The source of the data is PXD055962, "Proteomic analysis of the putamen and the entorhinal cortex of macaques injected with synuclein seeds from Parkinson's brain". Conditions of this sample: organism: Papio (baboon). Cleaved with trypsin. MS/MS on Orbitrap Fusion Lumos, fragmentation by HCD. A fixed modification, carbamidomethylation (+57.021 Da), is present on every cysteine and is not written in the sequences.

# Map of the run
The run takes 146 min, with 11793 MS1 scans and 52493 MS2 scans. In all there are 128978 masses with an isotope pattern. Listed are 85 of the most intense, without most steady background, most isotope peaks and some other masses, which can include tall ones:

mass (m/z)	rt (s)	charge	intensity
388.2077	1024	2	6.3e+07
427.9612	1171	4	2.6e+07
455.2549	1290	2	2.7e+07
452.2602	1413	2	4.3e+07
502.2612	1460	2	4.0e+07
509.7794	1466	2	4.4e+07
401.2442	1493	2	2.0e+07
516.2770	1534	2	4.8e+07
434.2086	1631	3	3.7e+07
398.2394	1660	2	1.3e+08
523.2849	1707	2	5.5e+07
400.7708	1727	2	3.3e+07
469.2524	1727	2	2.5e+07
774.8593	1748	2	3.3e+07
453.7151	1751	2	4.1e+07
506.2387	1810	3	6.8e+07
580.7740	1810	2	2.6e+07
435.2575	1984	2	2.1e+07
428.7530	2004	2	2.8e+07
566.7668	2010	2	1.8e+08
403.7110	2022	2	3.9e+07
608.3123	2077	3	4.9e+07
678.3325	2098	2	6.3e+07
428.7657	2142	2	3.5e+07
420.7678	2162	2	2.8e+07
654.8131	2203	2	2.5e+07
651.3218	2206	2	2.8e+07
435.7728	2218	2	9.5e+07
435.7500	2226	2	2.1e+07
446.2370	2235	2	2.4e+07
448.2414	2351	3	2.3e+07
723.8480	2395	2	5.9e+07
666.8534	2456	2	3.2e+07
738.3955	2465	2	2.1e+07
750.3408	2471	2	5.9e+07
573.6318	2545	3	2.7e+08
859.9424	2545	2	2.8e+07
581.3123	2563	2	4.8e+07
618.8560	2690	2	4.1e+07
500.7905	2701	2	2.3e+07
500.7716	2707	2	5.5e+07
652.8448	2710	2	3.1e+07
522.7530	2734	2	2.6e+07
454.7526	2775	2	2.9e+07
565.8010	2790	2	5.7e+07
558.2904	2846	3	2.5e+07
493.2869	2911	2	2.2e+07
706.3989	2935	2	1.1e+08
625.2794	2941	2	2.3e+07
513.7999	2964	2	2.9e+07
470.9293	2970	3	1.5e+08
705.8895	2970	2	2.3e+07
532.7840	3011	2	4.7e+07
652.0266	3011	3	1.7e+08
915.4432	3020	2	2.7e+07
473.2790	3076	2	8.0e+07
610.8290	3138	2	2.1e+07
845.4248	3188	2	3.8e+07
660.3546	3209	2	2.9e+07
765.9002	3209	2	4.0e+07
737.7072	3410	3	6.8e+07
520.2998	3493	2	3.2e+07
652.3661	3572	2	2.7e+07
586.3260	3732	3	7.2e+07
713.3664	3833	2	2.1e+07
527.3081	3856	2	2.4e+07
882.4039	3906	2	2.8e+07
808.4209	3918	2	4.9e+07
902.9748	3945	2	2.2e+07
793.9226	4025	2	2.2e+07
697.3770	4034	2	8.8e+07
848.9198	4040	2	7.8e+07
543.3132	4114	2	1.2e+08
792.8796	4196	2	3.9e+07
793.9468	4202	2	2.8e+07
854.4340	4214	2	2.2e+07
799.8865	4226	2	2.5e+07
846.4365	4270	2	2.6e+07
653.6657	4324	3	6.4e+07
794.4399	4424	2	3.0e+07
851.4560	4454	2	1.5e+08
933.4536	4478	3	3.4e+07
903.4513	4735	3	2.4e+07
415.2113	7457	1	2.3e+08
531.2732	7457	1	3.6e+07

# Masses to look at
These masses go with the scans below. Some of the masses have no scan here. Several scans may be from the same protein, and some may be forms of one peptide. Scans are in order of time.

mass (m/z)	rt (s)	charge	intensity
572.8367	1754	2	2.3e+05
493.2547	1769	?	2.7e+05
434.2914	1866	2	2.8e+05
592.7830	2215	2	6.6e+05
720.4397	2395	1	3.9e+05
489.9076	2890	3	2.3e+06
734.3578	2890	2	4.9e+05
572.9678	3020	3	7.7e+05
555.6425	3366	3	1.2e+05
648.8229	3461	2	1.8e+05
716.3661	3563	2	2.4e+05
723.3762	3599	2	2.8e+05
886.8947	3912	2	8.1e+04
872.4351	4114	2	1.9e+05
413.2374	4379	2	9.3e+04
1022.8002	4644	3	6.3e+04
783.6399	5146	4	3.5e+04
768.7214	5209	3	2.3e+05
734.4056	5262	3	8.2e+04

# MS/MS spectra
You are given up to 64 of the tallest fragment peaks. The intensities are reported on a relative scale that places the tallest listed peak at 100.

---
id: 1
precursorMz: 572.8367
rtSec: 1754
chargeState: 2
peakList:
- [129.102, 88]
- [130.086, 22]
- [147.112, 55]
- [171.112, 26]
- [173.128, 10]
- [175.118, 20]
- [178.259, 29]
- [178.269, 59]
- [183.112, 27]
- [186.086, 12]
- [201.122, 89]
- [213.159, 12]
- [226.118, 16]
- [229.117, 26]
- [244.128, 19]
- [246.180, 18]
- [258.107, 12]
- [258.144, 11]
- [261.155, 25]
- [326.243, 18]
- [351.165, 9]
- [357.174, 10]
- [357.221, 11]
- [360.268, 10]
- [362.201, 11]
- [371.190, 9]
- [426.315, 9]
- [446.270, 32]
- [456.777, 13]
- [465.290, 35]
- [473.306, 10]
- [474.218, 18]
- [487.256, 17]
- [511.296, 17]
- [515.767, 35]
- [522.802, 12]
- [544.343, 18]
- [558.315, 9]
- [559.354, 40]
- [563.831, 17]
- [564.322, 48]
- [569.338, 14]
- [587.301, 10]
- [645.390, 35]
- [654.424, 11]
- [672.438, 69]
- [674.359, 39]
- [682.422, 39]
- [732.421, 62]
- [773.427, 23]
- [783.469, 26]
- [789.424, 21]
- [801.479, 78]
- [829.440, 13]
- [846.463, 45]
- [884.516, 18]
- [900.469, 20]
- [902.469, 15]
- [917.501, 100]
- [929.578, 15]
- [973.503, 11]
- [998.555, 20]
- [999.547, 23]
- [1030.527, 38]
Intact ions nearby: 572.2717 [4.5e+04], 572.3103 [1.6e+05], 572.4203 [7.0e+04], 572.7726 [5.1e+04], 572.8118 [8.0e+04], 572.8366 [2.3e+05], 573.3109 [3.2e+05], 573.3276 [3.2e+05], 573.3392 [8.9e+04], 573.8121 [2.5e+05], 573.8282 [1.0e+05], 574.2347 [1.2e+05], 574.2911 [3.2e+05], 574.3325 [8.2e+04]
Fragment annotation:
147.112,y1
261.155,y2
362.201,y3
569.338,b5
682.422,b6
783.469,b7
884.516,b8
998.555,b9
129.102,y1-H2O
130.086,y1-NH3
244.128,y2-NH3
654.424,a6
563.831,precursor-H2O^2+
564.322,precursor-NH3^2+
ID: REIGILTTNK
Estimated probability: 99%
Protein: Abl interactor 2 (ABI2, A0A2I3MT22, Papio anubis)
Probable second peptide in the scan: IGAEVYHNLK (2+), giving b2 171.112, b4 371.190, y4 511.296, y5 674.359, y6 773.427, y7 902.469, y8 973.503, y9 1030.527

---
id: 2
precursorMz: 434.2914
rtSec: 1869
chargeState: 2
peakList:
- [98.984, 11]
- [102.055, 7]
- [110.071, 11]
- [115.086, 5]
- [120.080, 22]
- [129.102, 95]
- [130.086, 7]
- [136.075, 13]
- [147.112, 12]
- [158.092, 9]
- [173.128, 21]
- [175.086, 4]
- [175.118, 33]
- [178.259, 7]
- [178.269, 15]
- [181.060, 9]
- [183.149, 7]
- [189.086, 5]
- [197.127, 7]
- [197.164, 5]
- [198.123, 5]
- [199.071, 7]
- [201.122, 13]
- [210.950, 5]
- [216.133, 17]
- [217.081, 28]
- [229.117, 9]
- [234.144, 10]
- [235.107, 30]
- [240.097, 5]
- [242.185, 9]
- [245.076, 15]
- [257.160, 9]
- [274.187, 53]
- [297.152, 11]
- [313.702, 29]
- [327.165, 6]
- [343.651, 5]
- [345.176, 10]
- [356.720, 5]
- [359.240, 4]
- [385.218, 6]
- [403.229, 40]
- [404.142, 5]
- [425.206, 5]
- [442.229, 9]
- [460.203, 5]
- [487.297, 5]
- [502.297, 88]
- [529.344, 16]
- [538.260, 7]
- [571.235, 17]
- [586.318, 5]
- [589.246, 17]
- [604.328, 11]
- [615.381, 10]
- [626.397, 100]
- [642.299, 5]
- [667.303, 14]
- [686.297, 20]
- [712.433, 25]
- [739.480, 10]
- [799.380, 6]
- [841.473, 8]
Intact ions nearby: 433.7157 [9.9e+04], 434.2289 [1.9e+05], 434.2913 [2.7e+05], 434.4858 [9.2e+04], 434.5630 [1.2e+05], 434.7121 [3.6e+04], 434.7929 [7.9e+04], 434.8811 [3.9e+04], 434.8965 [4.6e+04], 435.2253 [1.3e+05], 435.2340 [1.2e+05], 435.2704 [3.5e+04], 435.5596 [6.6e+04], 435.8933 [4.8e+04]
Fragment annotation:
175.118,y1
359.240,y3
529.344,y5
626.397,y6
313.702,y6^2+
739.480,y7
242.185,b2
158.092,y1-NH3
ID: KLPGIIAR
Estimated probability: 99%
Protein: Histamine N-methyltransferase (A0A2I3LYC6, Papio anubis)

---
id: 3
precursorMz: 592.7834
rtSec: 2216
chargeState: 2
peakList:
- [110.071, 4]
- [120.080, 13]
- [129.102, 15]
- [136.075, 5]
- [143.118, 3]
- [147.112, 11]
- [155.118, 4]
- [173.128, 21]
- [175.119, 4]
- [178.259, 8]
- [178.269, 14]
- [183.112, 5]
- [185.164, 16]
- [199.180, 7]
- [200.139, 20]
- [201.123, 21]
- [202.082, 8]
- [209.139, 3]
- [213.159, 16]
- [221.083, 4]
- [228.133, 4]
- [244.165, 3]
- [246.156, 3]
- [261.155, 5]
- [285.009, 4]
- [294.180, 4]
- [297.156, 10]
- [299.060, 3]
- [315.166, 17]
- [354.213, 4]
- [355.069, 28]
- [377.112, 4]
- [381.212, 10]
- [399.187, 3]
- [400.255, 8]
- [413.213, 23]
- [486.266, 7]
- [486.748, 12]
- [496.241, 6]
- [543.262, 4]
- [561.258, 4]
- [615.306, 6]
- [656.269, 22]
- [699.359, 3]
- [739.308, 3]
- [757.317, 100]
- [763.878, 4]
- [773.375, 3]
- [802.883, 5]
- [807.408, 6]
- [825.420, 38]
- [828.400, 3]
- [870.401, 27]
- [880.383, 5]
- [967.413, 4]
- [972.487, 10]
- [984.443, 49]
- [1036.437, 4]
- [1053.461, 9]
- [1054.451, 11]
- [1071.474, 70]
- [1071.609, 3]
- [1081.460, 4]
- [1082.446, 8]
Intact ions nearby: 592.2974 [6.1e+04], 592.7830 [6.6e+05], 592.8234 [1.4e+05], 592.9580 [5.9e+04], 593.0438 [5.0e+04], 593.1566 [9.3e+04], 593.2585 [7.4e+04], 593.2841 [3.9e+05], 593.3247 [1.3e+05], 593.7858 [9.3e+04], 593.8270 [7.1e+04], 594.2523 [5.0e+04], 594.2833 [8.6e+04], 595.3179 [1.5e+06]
Fragment annotation:
147.112,y1
294.180,y2
381.212,y3
496.241,y4
656.269,y5
757.317,y6
870.401,y7
984.443,y8
1071.474,y9
201.123,b2
315.166,b3
129.102,y1-H2O
739.308,y6-H2O
967.413,y8-NH3
1053.461,y9-H2O
1054.451,y9-NH3
183.112,b2-H2O
297.156,b3-H2O
173.128,a2
200.139,NI-CO internal
202.082,SN internal
228.133,NI internal
377.112,TCD internal
120.080,Imm-F
ID: ISNITCDSFK
Estimated probability: 99%
Protein: Phytanoyl-CoA 2-hydroxylase interacting protein like (PHYHIPL, A0A096P572, Papio anubis)

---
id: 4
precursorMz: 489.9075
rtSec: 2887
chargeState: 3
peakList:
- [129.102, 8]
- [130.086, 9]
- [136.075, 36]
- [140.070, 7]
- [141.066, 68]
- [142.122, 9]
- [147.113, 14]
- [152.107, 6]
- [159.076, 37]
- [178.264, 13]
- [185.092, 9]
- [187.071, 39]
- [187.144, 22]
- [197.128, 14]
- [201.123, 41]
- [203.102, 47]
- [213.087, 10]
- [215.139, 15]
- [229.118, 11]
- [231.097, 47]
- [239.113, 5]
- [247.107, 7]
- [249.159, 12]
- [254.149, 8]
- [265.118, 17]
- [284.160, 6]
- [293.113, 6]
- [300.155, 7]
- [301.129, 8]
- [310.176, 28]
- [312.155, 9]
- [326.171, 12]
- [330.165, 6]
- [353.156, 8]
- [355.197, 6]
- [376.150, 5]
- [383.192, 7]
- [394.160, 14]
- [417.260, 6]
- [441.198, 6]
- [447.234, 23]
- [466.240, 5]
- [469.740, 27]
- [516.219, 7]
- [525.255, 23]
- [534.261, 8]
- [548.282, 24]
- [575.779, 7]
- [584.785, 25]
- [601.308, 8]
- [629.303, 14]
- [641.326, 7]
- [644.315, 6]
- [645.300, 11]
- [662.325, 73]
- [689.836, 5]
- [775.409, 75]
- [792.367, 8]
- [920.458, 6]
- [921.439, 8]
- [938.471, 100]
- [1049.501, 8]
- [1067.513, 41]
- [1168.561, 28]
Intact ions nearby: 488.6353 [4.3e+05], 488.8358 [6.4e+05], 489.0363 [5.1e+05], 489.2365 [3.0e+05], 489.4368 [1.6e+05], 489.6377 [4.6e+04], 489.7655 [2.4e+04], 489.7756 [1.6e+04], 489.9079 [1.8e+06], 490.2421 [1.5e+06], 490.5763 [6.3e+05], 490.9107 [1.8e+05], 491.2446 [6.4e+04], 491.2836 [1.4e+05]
Fragment annotation:
147.113,y1
310.176,y2
447.234,y3
548.282,y4
662.325,y5
775.409,y6
938.471,y7
469.740,y7^2+
1067.513,y8
534.261,y8^2+
1168.561,y9
584.785,y9^2+
641.326,y10^2+
187.071,b2
300.155,b3
129.102,y1-H2O
130.086,y1-NH3
644.315,y5-H2O
645.300,y5-NH3
920.458,y7-H2O
921.439,y7-NH3
1049.501,y8-H2O
525.255,y8-H2O^2+
575.779,y9-H2O^2+
689.836,y11-H2O^2+
383.192,b4-H2O
159.076,a2
187.144,LT-CO internal
197.128,LT-H2O internal
201.123,DL-CO internal
203.102,TE-CO internal
213.087,TE-H2O internal
215.139,LT internal
229.118,DL internal
231.097,TE internal
239.113,TH internal
265.118,EY-CO internal
293.113,EY internal
301.129,HY internal
312.155,DLT-H2O internal
330.165,DLT internal
353.156,NTH internal
376.150,TEY-H2O internal
394.160,TEY internal
466.240,LNTH internal
516.219,NTHY internal
136.075,Imm-Y
ID: ADLTEYLNTHYK
Estimated probability: 99%
Protein: Cytochrome b-c1 complex subunit 1, mitochondrial (UQCRC1, A0A096MPR9, Papio anubis)

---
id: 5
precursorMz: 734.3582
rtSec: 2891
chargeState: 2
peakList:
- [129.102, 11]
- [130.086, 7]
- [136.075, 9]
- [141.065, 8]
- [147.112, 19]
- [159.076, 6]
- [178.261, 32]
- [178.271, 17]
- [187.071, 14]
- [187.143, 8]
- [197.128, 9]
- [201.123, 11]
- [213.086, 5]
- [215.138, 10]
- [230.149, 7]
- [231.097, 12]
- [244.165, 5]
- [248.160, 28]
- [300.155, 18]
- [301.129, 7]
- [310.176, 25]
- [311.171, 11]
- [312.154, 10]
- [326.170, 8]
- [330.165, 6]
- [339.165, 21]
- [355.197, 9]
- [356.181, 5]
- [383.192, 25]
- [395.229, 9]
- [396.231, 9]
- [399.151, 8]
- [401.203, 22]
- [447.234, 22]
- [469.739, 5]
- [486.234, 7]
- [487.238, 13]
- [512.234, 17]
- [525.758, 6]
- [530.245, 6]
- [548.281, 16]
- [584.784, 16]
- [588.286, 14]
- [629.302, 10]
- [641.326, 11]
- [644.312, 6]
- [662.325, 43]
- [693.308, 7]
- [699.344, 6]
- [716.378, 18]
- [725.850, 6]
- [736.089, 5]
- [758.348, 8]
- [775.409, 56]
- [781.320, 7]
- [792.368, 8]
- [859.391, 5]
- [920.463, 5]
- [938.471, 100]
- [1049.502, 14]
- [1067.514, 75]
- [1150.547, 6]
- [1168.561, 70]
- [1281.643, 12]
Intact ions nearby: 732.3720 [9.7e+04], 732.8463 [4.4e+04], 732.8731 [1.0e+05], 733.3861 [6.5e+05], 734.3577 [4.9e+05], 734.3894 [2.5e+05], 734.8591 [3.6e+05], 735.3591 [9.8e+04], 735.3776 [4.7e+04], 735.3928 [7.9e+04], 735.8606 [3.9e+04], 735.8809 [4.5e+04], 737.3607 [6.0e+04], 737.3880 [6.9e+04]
The same neutral mass as scan 4, at another charge and at about the same time. Recurring here: scan 4's y5, y6, y7, y7^2+, y8, y9, y9^2+ and y10^2+.
Fragment annotation:
147.112,y1
310.176,y2
447.234,y3
548.281,y4
662.325,y5
775.409,y6
938.471,y7
469.739,y7^2+
1067.514,y8
1168.561,y9
584.784,y9^2+
1281.643,y10
641.326,y10^2+
187.071,b2
300.155,b3
401.203,b4
530.245,b5
693.308,b6
129.102,y1-H2O
130.086,y1-NH3
644.312,y5-H2O
920.463,y7-H2O
1049.502,y8-H2O
1150.547,y9-H2O
383.192,b4-H2O
512.234,b5-H2O
159.076,a2
725.850,precursor-NH3^2+
187.143,LT-CO internal
197.128,LT-H2O internal
213.086,TE-H2O internal
215.138,LT internal
231.097,TE internal
301.129,HY internal
312.154,DLT-H2O internal
330.165,DLT internal
136.075,Imm-Y
ID: ADLTEYLNTHYK
Estimated probability: 99%
Protein: Cytochrome b-c1 complex subunit 1, mitochondrial (UQCRC1, A0A096MPR9, Papio anubis)

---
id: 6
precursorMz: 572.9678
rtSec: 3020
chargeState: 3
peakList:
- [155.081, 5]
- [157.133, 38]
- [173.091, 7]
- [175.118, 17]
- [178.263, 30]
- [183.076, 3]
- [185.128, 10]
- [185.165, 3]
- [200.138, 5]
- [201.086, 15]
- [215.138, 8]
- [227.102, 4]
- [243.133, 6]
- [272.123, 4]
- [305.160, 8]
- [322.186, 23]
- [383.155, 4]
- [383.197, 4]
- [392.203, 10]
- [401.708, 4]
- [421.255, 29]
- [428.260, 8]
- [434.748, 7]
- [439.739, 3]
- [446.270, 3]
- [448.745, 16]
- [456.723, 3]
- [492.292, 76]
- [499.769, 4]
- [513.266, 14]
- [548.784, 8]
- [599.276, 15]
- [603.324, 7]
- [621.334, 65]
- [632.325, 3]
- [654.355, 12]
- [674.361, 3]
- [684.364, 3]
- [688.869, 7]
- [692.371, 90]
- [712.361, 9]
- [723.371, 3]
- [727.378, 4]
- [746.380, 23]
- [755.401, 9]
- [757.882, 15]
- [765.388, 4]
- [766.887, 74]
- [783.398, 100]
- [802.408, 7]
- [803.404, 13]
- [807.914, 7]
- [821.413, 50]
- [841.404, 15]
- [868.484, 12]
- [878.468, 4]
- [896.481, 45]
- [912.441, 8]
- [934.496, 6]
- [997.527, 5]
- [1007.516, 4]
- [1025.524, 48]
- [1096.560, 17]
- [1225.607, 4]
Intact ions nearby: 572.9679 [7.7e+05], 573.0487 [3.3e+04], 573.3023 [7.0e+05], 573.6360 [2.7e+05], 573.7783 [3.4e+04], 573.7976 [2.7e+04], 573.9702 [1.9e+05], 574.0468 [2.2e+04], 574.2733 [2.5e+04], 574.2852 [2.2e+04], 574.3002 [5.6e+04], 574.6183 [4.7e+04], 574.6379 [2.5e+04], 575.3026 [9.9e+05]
Fragment annotation: none
ID: none found

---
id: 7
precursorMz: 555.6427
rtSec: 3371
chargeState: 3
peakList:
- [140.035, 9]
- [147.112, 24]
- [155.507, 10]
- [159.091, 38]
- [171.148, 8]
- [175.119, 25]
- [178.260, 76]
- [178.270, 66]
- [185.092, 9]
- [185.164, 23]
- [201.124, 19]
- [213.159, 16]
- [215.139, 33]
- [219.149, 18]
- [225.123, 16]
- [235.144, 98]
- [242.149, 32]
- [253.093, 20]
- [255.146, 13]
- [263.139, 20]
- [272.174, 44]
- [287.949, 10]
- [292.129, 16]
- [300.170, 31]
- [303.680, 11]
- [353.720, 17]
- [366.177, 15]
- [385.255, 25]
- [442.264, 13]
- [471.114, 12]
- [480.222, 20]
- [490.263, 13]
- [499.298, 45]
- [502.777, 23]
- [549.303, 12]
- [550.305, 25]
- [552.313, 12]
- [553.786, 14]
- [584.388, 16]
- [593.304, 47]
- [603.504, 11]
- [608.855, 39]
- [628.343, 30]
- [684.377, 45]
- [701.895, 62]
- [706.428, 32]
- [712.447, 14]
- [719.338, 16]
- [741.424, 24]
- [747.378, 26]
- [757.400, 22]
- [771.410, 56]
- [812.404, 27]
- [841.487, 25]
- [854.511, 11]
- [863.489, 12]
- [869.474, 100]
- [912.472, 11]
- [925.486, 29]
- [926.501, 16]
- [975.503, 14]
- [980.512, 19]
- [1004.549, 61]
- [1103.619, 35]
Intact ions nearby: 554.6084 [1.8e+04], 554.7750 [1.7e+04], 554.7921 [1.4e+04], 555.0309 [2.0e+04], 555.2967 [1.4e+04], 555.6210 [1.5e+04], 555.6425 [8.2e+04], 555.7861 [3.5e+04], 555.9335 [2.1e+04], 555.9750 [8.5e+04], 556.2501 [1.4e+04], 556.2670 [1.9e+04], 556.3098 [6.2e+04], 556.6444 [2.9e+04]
Fragment annotation:
147.112,y1
584.388,y5
712.447,y6
841.487,y7
1004.549,y8
502.777,y8^2+
1103.619,y9
552.313,y9^2+
608.855,y10^2+
701.895,y11^2+
263.139,b2
235.144,a2
159.091,Imm-W
ID: YVWLVYEQARPLK
Estimated probability: 99%
Protein: Phosphatidylethanolamine-binding protein 1 (PEBP1, A0A2I3LVY0, Papio anubis)
Probable second peptide in the scan: DHINLPGFSGQNPLR (3+), giving y1 175.119, b2 253.093, b3 366.177, y3 385.255, b4 480.222, y4 499.298, b5 593.304, y6 684.377, b7 747.378, y7 771.410, y9 975.503

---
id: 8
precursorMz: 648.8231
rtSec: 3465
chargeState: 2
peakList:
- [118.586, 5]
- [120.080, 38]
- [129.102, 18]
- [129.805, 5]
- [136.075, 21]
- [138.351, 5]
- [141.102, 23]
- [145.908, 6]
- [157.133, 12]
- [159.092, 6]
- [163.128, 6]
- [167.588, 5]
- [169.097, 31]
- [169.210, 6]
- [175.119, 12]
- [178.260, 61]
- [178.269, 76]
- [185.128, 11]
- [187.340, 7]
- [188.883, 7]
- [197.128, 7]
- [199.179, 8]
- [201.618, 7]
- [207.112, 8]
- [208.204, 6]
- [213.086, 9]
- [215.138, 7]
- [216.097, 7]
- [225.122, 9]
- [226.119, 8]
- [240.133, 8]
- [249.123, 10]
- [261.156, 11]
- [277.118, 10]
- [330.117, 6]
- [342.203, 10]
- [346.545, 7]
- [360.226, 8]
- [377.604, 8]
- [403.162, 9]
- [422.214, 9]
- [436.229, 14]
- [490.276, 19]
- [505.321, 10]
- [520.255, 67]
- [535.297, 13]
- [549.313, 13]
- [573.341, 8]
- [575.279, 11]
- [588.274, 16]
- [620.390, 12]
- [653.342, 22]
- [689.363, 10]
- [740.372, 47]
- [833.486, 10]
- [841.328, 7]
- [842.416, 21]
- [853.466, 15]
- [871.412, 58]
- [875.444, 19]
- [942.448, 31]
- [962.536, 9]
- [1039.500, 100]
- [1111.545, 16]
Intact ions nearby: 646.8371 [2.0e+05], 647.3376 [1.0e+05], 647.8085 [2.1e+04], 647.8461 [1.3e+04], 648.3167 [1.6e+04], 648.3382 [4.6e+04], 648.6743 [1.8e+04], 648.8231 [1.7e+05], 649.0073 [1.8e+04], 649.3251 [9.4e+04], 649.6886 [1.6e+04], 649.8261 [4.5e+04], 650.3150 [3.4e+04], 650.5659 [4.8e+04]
Fragment annotation:
175.119,y1
490.276,y4
653.342,y5
740.372,y6
871.412,y7
942.448,y8
1039.500,y9
520.255,y9^2+
240.133,b3-H2O
120.080,Imm-F
136.075,Imm-Y
ID: GSIPAMSYAPFR
Estimated probability: 99%
Protein: Synaptic Ras GTPase activating protein 1 (SYNGAP1, A0A2I3M6K6, Papio anubis)

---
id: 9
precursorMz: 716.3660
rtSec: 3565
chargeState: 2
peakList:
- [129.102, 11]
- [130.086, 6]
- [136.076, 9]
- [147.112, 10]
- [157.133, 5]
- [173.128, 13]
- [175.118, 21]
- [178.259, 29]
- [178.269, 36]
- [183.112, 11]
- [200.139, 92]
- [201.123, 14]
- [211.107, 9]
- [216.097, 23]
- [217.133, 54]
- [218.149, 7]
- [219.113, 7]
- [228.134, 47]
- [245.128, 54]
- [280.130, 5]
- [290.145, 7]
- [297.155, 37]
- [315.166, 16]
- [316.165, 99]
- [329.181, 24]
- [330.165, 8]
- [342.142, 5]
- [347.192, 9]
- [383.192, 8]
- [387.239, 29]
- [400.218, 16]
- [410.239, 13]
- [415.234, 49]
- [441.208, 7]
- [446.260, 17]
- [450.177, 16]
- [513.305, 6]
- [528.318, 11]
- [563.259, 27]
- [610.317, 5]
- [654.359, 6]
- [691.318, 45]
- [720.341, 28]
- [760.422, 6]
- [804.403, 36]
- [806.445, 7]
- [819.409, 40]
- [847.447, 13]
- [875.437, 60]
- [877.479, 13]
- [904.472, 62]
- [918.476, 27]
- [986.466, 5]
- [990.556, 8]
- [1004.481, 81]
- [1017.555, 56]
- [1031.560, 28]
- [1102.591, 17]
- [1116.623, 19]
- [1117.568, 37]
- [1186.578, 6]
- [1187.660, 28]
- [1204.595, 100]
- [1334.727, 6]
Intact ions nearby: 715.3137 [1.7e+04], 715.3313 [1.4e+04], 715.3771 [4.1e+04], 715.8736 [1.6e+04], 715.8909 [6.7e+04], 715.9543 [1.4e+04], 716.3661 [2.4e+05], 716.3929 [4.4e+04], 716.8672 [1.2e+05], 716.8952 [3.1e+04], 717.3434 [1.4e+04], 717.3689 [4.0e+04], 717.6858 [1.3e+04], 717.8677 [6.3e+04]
Fragment annotation:
175.118,y1
290.145,y2
450.177,y3
563.259,y4
691.318,y5
804.403,y6
875.437,y7
1004.481,y8
1117.568,y9
1204.595,y10
228.134,b2
315.166,b3
986.466,y8-H2O
1186.578,y10-H2O
211.107,b2-NH3
297.155,b3-H2O
410.239,b4-H2O
610.317,b6-H2O
200.139,a2
173.128,LS-CO internal
183.112,LS-H2O internal
201.123,LS internal
330.165,SLE internal
ID: NLSLEAIQLCDR
Estimated probability: 99%
Protein: Phytanoyl-CoA 2-hydroxylase interacting protein like (PHYHIPL, A0A096P572, Papio anubis)

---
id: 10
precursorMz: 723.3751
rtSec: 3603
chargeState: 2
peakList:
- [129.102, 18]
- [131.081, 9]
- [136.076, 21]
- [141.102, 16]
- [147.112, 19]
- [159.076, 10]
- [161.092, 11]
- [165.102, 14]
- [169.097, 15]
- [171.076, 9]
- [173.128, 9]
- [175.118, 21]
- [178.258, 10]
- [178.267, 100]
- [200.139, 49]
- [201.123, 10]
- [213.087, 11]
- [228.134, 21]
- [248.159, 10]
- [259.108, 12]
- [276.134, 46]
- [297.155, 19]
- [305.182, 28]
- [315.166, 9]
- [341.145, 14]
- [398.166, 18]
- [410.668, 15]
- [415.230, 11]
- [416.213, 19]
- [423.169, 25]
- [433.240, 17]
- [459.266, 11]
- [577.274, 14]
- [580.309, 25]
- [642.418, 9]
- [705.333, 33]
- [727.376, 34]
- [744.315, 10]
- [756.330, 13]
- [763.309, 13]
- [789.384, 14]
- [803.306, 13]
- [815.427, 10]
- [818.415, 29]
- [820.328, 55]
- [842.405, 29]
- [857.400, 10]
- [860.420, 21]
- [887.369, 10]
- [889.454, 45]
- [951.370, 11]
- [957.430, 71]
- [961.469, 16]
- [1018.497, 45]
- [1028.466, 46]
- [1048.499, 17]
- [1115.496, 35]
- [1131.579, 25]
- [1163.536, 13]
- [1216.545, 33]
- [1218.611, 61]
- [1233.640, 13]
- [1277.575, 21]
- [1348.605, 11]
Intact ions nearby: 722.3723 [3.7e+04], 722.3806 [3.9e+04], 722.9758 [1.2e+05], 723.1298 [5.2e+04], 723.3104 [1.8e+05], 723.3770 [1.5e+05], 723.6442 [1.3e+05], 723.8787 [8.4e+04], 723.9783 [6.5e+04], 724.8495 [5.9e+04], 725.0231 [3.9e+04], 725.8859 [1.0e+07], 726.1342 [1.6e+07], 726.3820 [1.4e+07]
Fragment annotation: none
ID: unknown

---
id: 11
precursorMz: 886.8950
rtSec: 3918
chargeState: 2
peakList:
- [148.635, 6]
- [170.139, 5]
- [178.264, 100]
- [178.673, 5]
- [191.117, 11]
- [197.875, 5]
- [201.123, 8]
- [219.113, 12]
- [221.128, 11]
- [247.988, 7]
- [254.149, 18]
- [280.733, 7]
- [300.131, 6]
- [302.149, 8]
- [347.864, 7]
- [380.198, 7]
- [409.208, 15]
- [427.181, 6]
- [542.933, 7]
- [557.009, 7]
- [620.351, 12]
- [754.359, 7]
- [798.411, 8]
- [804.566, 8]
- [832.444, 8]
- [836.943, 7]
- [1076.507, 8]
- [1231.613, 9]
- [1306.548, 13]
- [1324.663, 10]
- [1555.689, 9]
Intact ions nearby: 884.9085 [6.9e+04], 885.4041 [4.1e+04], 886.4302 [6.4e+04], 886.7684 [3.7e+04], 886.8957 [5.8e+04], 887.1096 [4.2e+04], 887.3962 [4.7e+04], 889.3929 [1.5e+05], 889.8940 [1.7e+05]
Fragment annotation:
832.444,y7
1076.507,y9
1306.548,y11
219.113,b2
302.149,b3-H2O
191.117,a2
ID: AFTFDDEDDELSQLK
Estimated probability: 90%
Protein: Spermatogenesis-defective protein 39 homolog (VIPAS39, A0A2I3LU34, Papio anubis)

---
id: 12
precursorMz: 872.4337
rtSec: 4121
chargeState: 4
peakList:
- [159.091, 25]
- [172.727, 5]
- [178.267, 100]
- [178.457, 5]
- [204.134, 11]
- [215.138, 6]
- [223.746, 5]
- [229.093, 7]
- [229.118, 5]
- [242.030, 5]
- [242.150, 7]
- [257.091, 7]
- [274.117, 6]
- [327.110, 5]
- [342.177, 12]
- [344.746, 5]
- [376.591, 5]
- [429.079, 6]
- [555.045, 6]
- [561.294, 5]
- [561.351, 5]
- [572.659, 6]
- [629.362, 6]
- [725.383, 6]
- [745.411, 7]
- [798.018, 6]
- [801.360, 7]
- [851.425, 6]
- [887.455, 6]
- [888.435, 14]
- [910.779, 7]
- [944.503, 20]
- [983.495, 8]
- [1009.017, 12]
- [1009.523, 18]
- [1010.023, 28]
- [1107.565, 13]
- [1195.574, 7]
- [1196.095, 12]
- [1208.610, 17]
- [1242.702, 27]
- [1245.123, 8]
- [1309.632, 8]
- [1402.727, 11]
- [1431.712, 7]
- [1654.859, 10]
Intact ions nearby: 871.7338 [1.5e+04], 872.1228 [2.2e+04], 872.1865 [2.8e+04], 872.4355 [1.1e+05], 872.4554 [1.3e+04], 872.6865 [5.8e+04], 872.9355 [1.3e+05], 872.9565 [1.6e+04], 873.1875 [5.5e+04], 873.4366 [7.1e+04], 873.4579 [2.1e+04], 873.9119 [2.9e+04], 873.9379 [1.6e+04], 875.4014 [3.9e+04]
Fragment annotation:
204.134,y2
561.294,y5
745.411,y7
944.503,y10
1107.565,y11
1208.610,y12
1654.859,y16
1009.523,y19^2+
1195.574,y22^2+
1245.123,y23^2+
1309.632,y24^2+
274.117,b2
887.455,y17-H2O^2+
851.425,b8-H2O
159.091,Imm-W
1010.023,y19^2+ isotope
ID: WSGPLSLQEVDEQPQ[Deamidated]HPLHVTYAGAALDELGK
Estimated probability: 70%
Alternative assignments: WSGPLSLQEVDEQ[Deamidated]PQHPLHVTYAGAALDELGK, probability 15%; none of these, probability 15%
The fragments leave the site open.
Protein: Phosphatidylethanolamine-binding protein 1 (PEBP1, A0A2I3LVY0, Papio anubis)

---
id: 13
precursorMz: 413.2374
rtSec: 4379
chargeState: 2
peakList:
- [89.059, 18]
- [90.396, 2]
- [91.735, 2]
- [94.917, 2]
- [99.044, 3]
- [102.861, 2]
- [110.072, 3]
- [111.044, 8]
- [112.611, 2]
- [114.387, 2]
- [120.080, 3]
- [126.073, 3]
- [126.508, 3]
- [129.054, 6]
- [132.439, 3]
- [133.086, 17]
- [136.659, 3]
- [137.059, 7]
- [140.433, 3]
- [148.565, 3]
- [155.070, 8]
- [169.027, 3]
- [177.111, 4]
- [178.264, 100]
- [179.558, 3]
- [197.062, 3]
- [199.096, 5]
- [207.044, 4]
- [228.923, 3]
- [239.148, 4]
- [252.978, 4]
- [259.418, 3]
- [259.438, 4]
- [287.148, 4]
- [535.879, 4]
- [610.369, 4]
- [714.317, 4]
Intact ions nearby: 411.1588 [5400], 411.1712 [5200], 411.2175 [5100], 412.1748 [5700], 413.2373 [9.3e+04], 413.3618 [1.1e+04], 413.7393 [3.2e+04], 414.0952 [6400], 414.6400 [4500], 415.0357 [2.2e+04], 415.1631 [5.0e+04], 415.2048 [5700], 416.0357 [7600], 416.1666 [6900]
Fragment annotation:
610.369,y5
110.072,Imm-H
ID: QSLKGHR
Estimated probability: 60%
Alternative assignments: none of these, probability 40%
Protein: Uncharacterized protein (A0A8I5NIC3, Papio anubis), if the peptide is right

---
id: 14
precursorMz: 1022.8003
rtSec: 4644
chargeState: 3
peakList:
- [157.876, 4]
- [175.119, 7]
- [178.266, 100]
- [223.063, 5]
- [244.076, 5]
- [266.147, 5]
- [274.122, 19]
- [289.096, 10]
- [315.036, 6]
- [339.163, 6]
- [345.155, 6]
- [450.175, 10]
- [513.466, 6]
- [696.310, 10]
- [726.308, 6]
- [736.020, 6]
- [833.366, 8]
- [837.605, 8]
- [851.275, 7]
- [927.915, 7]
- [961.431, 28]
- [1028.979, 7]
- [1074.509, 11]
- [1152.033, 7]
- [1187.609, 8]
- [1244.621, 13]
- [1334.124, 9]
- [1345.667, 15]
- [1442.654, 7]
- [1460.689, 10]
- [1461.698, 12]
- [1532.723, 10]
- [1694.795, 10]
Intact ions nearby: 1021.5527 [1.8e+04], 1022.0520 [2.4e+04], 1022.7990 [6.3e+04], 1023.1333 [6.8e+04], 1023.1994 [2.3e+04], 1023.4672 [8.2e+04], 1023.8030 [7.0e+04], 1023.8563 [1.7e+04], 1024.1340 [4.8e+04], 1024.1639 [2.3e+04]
Fragment annotation:
175.119,y1
450.175,y3
696.310,y5
833.366,y6
961.431,y8
1074.509,y9
1187.609,y10
1244.621,y11
1345.667,y12
1460.689,y13
1694.795,y15
927.915,y16^2+
1152.033,y20^2+
274.122,b2
289.096,CQ internal
1461.698,y13 isotope
ID: LCQSFQTFSICYADTGLLGAHFVCDR
Estimated probability: 99%
Protein: Cytochrome b-c1 complex subunit 1, mitochondrial (UQCRC1, A0A096MPR9, Papio anubis)

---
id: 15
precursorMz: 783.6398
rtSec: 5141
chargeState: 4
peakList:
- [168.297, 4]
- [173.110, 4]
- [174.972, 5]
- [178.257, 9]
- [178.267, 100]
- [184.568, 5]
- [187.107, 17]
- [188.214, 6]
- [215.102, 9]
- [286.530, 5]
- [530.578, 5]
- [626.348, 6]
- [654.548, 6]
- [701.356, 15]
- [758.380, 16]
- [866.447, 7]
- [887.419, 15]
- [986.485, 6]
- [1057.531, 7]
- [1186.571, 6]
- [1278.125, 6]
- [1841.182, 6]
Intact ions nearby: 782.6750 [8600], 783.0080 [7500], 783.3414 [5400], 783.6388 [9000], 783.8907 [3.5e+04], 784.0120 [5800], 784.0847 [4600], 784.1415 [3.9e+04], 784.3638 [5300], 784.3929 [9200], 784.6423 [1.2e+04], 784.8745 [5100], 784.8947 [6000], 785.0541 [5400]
Fragment annotation:
701.356,y6
758.380,y7
887.419,y8
986.485,y9
1057.531,y10
215.102,b2
187.107,a2
ID: DVVFDYLHATAFQGTPLAQAVEGPSENVR
Estimated probability: 60%
Alternative assignments: none of these, probability 40%
Protein: Cytochrome b-c1 complex subunit 1, mitochondrial (UQCRC1, A0A096MPR9, Papio anubis), if the peptide is right

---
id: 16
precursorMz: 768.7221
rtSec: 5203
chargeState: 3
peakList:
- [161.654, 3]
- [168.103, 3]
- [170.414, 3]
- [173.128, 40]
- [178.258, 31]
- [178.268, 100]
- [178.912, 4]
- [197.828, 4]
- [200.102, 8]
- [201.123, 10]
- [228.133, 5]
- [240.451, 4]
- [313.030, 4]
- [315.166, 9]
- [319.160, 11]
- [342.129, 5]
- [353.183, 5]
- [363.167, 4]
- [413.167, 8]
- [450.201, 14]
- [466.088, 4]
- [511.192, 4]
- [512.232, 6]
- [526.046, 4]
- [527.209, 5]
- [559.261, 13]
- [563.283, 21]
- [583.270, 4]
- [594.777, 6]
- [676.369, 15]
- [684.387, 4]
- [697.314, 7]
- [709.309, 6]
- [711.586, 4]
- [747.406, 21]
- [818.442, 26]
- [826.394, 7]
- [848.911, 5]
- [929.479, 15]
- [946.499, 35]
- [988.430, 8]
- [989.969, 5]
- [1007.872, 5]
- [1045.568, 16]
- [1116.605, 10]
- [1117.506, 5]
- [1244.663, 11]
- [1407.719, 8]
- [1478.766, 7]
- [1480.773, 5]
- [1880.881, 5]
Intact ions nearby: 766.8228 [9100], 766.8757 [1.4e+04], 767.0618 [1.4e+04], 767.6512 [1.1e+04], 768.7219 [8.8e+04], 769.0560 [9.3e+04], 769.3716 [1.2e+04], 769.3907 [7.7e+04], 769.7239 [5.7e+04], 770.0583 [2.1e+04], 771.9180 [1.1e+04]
Fragment annotation: none
ID: no confident match

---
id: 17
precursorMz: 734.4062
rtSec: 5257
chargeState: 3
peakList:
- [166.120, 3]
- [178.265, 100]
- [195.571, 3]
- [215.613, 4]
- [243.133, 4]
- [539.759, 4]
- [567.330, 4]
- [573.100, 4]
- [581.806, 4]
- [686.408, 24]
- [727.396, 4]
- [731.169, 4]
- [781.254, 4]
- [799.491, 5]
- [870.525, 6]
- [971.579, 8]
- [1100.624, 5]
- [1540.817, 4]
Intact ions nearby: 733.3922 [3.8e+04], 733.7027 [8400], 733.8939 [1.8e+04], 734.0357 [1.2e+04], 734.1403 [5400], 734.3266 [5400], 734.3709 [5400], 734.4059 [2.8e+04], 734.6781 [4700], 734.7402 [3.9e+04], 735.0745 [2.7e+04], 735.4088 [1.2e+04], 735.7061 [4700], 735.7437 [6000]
Fragment annotation:
686.408,y6
799.491,y7
870.525,y8
971.579,y9
1100.624,y10
727.396,b6
ID: EKENLIQVFETALPSLELK
Estimated probability: 90%
Protein: ATP synthase subunit s, mitochondrial (DMAC2L, A0A096NUW3, Papio anubis)

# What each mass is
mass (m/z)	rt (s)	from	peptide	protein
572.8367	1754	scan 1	REIGILTTNK	ABI2
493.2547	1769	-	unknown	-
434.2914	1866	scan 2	KLPGIIAR	Histamine N-methyltransferase (A0A2I3LYC6)
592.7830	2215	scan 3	ISNITCDSFK	PHYHIPL
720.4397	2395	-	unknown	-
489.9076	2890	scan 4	ADLTEYLNTHYK	UQCRC1
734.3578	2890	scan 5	ADLTEYLNTHYK	UQCRC1
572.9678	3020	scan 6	unknown	-
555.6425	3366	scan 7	YVWLVYEQARPLK	PEBP1
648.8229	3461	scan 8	GSIPAMSYAPFR	SYNGAP1
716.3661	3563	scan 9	NLSLEAIQLCDR	PHYHIPL
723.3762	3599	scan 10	unknown	-
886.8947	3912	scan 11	AFTFDDEDDELSQLK	VIPAS39
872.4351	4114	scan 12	WSGPLSLQEVDEQPQ[Deamidated]HPLHVTYAGAALDELGK (site uncertain)	PEBP1
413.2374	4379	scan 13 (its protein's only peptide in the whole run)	QSLKGHR (uncertain)	Uncharacterized protein (A0A8I5NIC3), if the peptide is right (rests on one peptide)
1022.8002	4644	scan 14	LCQSFQTFSICYADTGLLGAHFVCDR	UQCRC1
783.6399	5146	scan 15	DVVFDYLHATAFQGTPLAQAVEGPSENVR (uncertain)	UQCRC1, if the peptide is right
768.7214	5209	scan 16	unknown	-
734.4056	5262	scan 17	EKENLIQVFETALPSLELK	DMAC2L

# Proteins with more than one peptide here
- Scans 3 and 9: 2 peptides of Phytanoyl-CoA 2-hydroxylase interacting protein like (PHYHIPL, A0A096P572, Papio anubis). These scans cover residues 23-34 and 58-67 of its 376 residues.
- Scans 4, 5 and 14: 2 peptides of Cytochrome b-c1 complex subunit 1, mitochondrial (UQCRC1, A0A096MPR9, Papio anubis). These scans cover residues 214-225 and 337-362 of its 480 residues. Scan 15 may belong here too.
- Scans 7 and 12: 2 peptides of Phosphatidylethanolamine-binding protein 1 (PEBP1, A0A2I3LVY0, Papio anubis). These scans cover residues 8-39 and 120-132 of its 187 residues.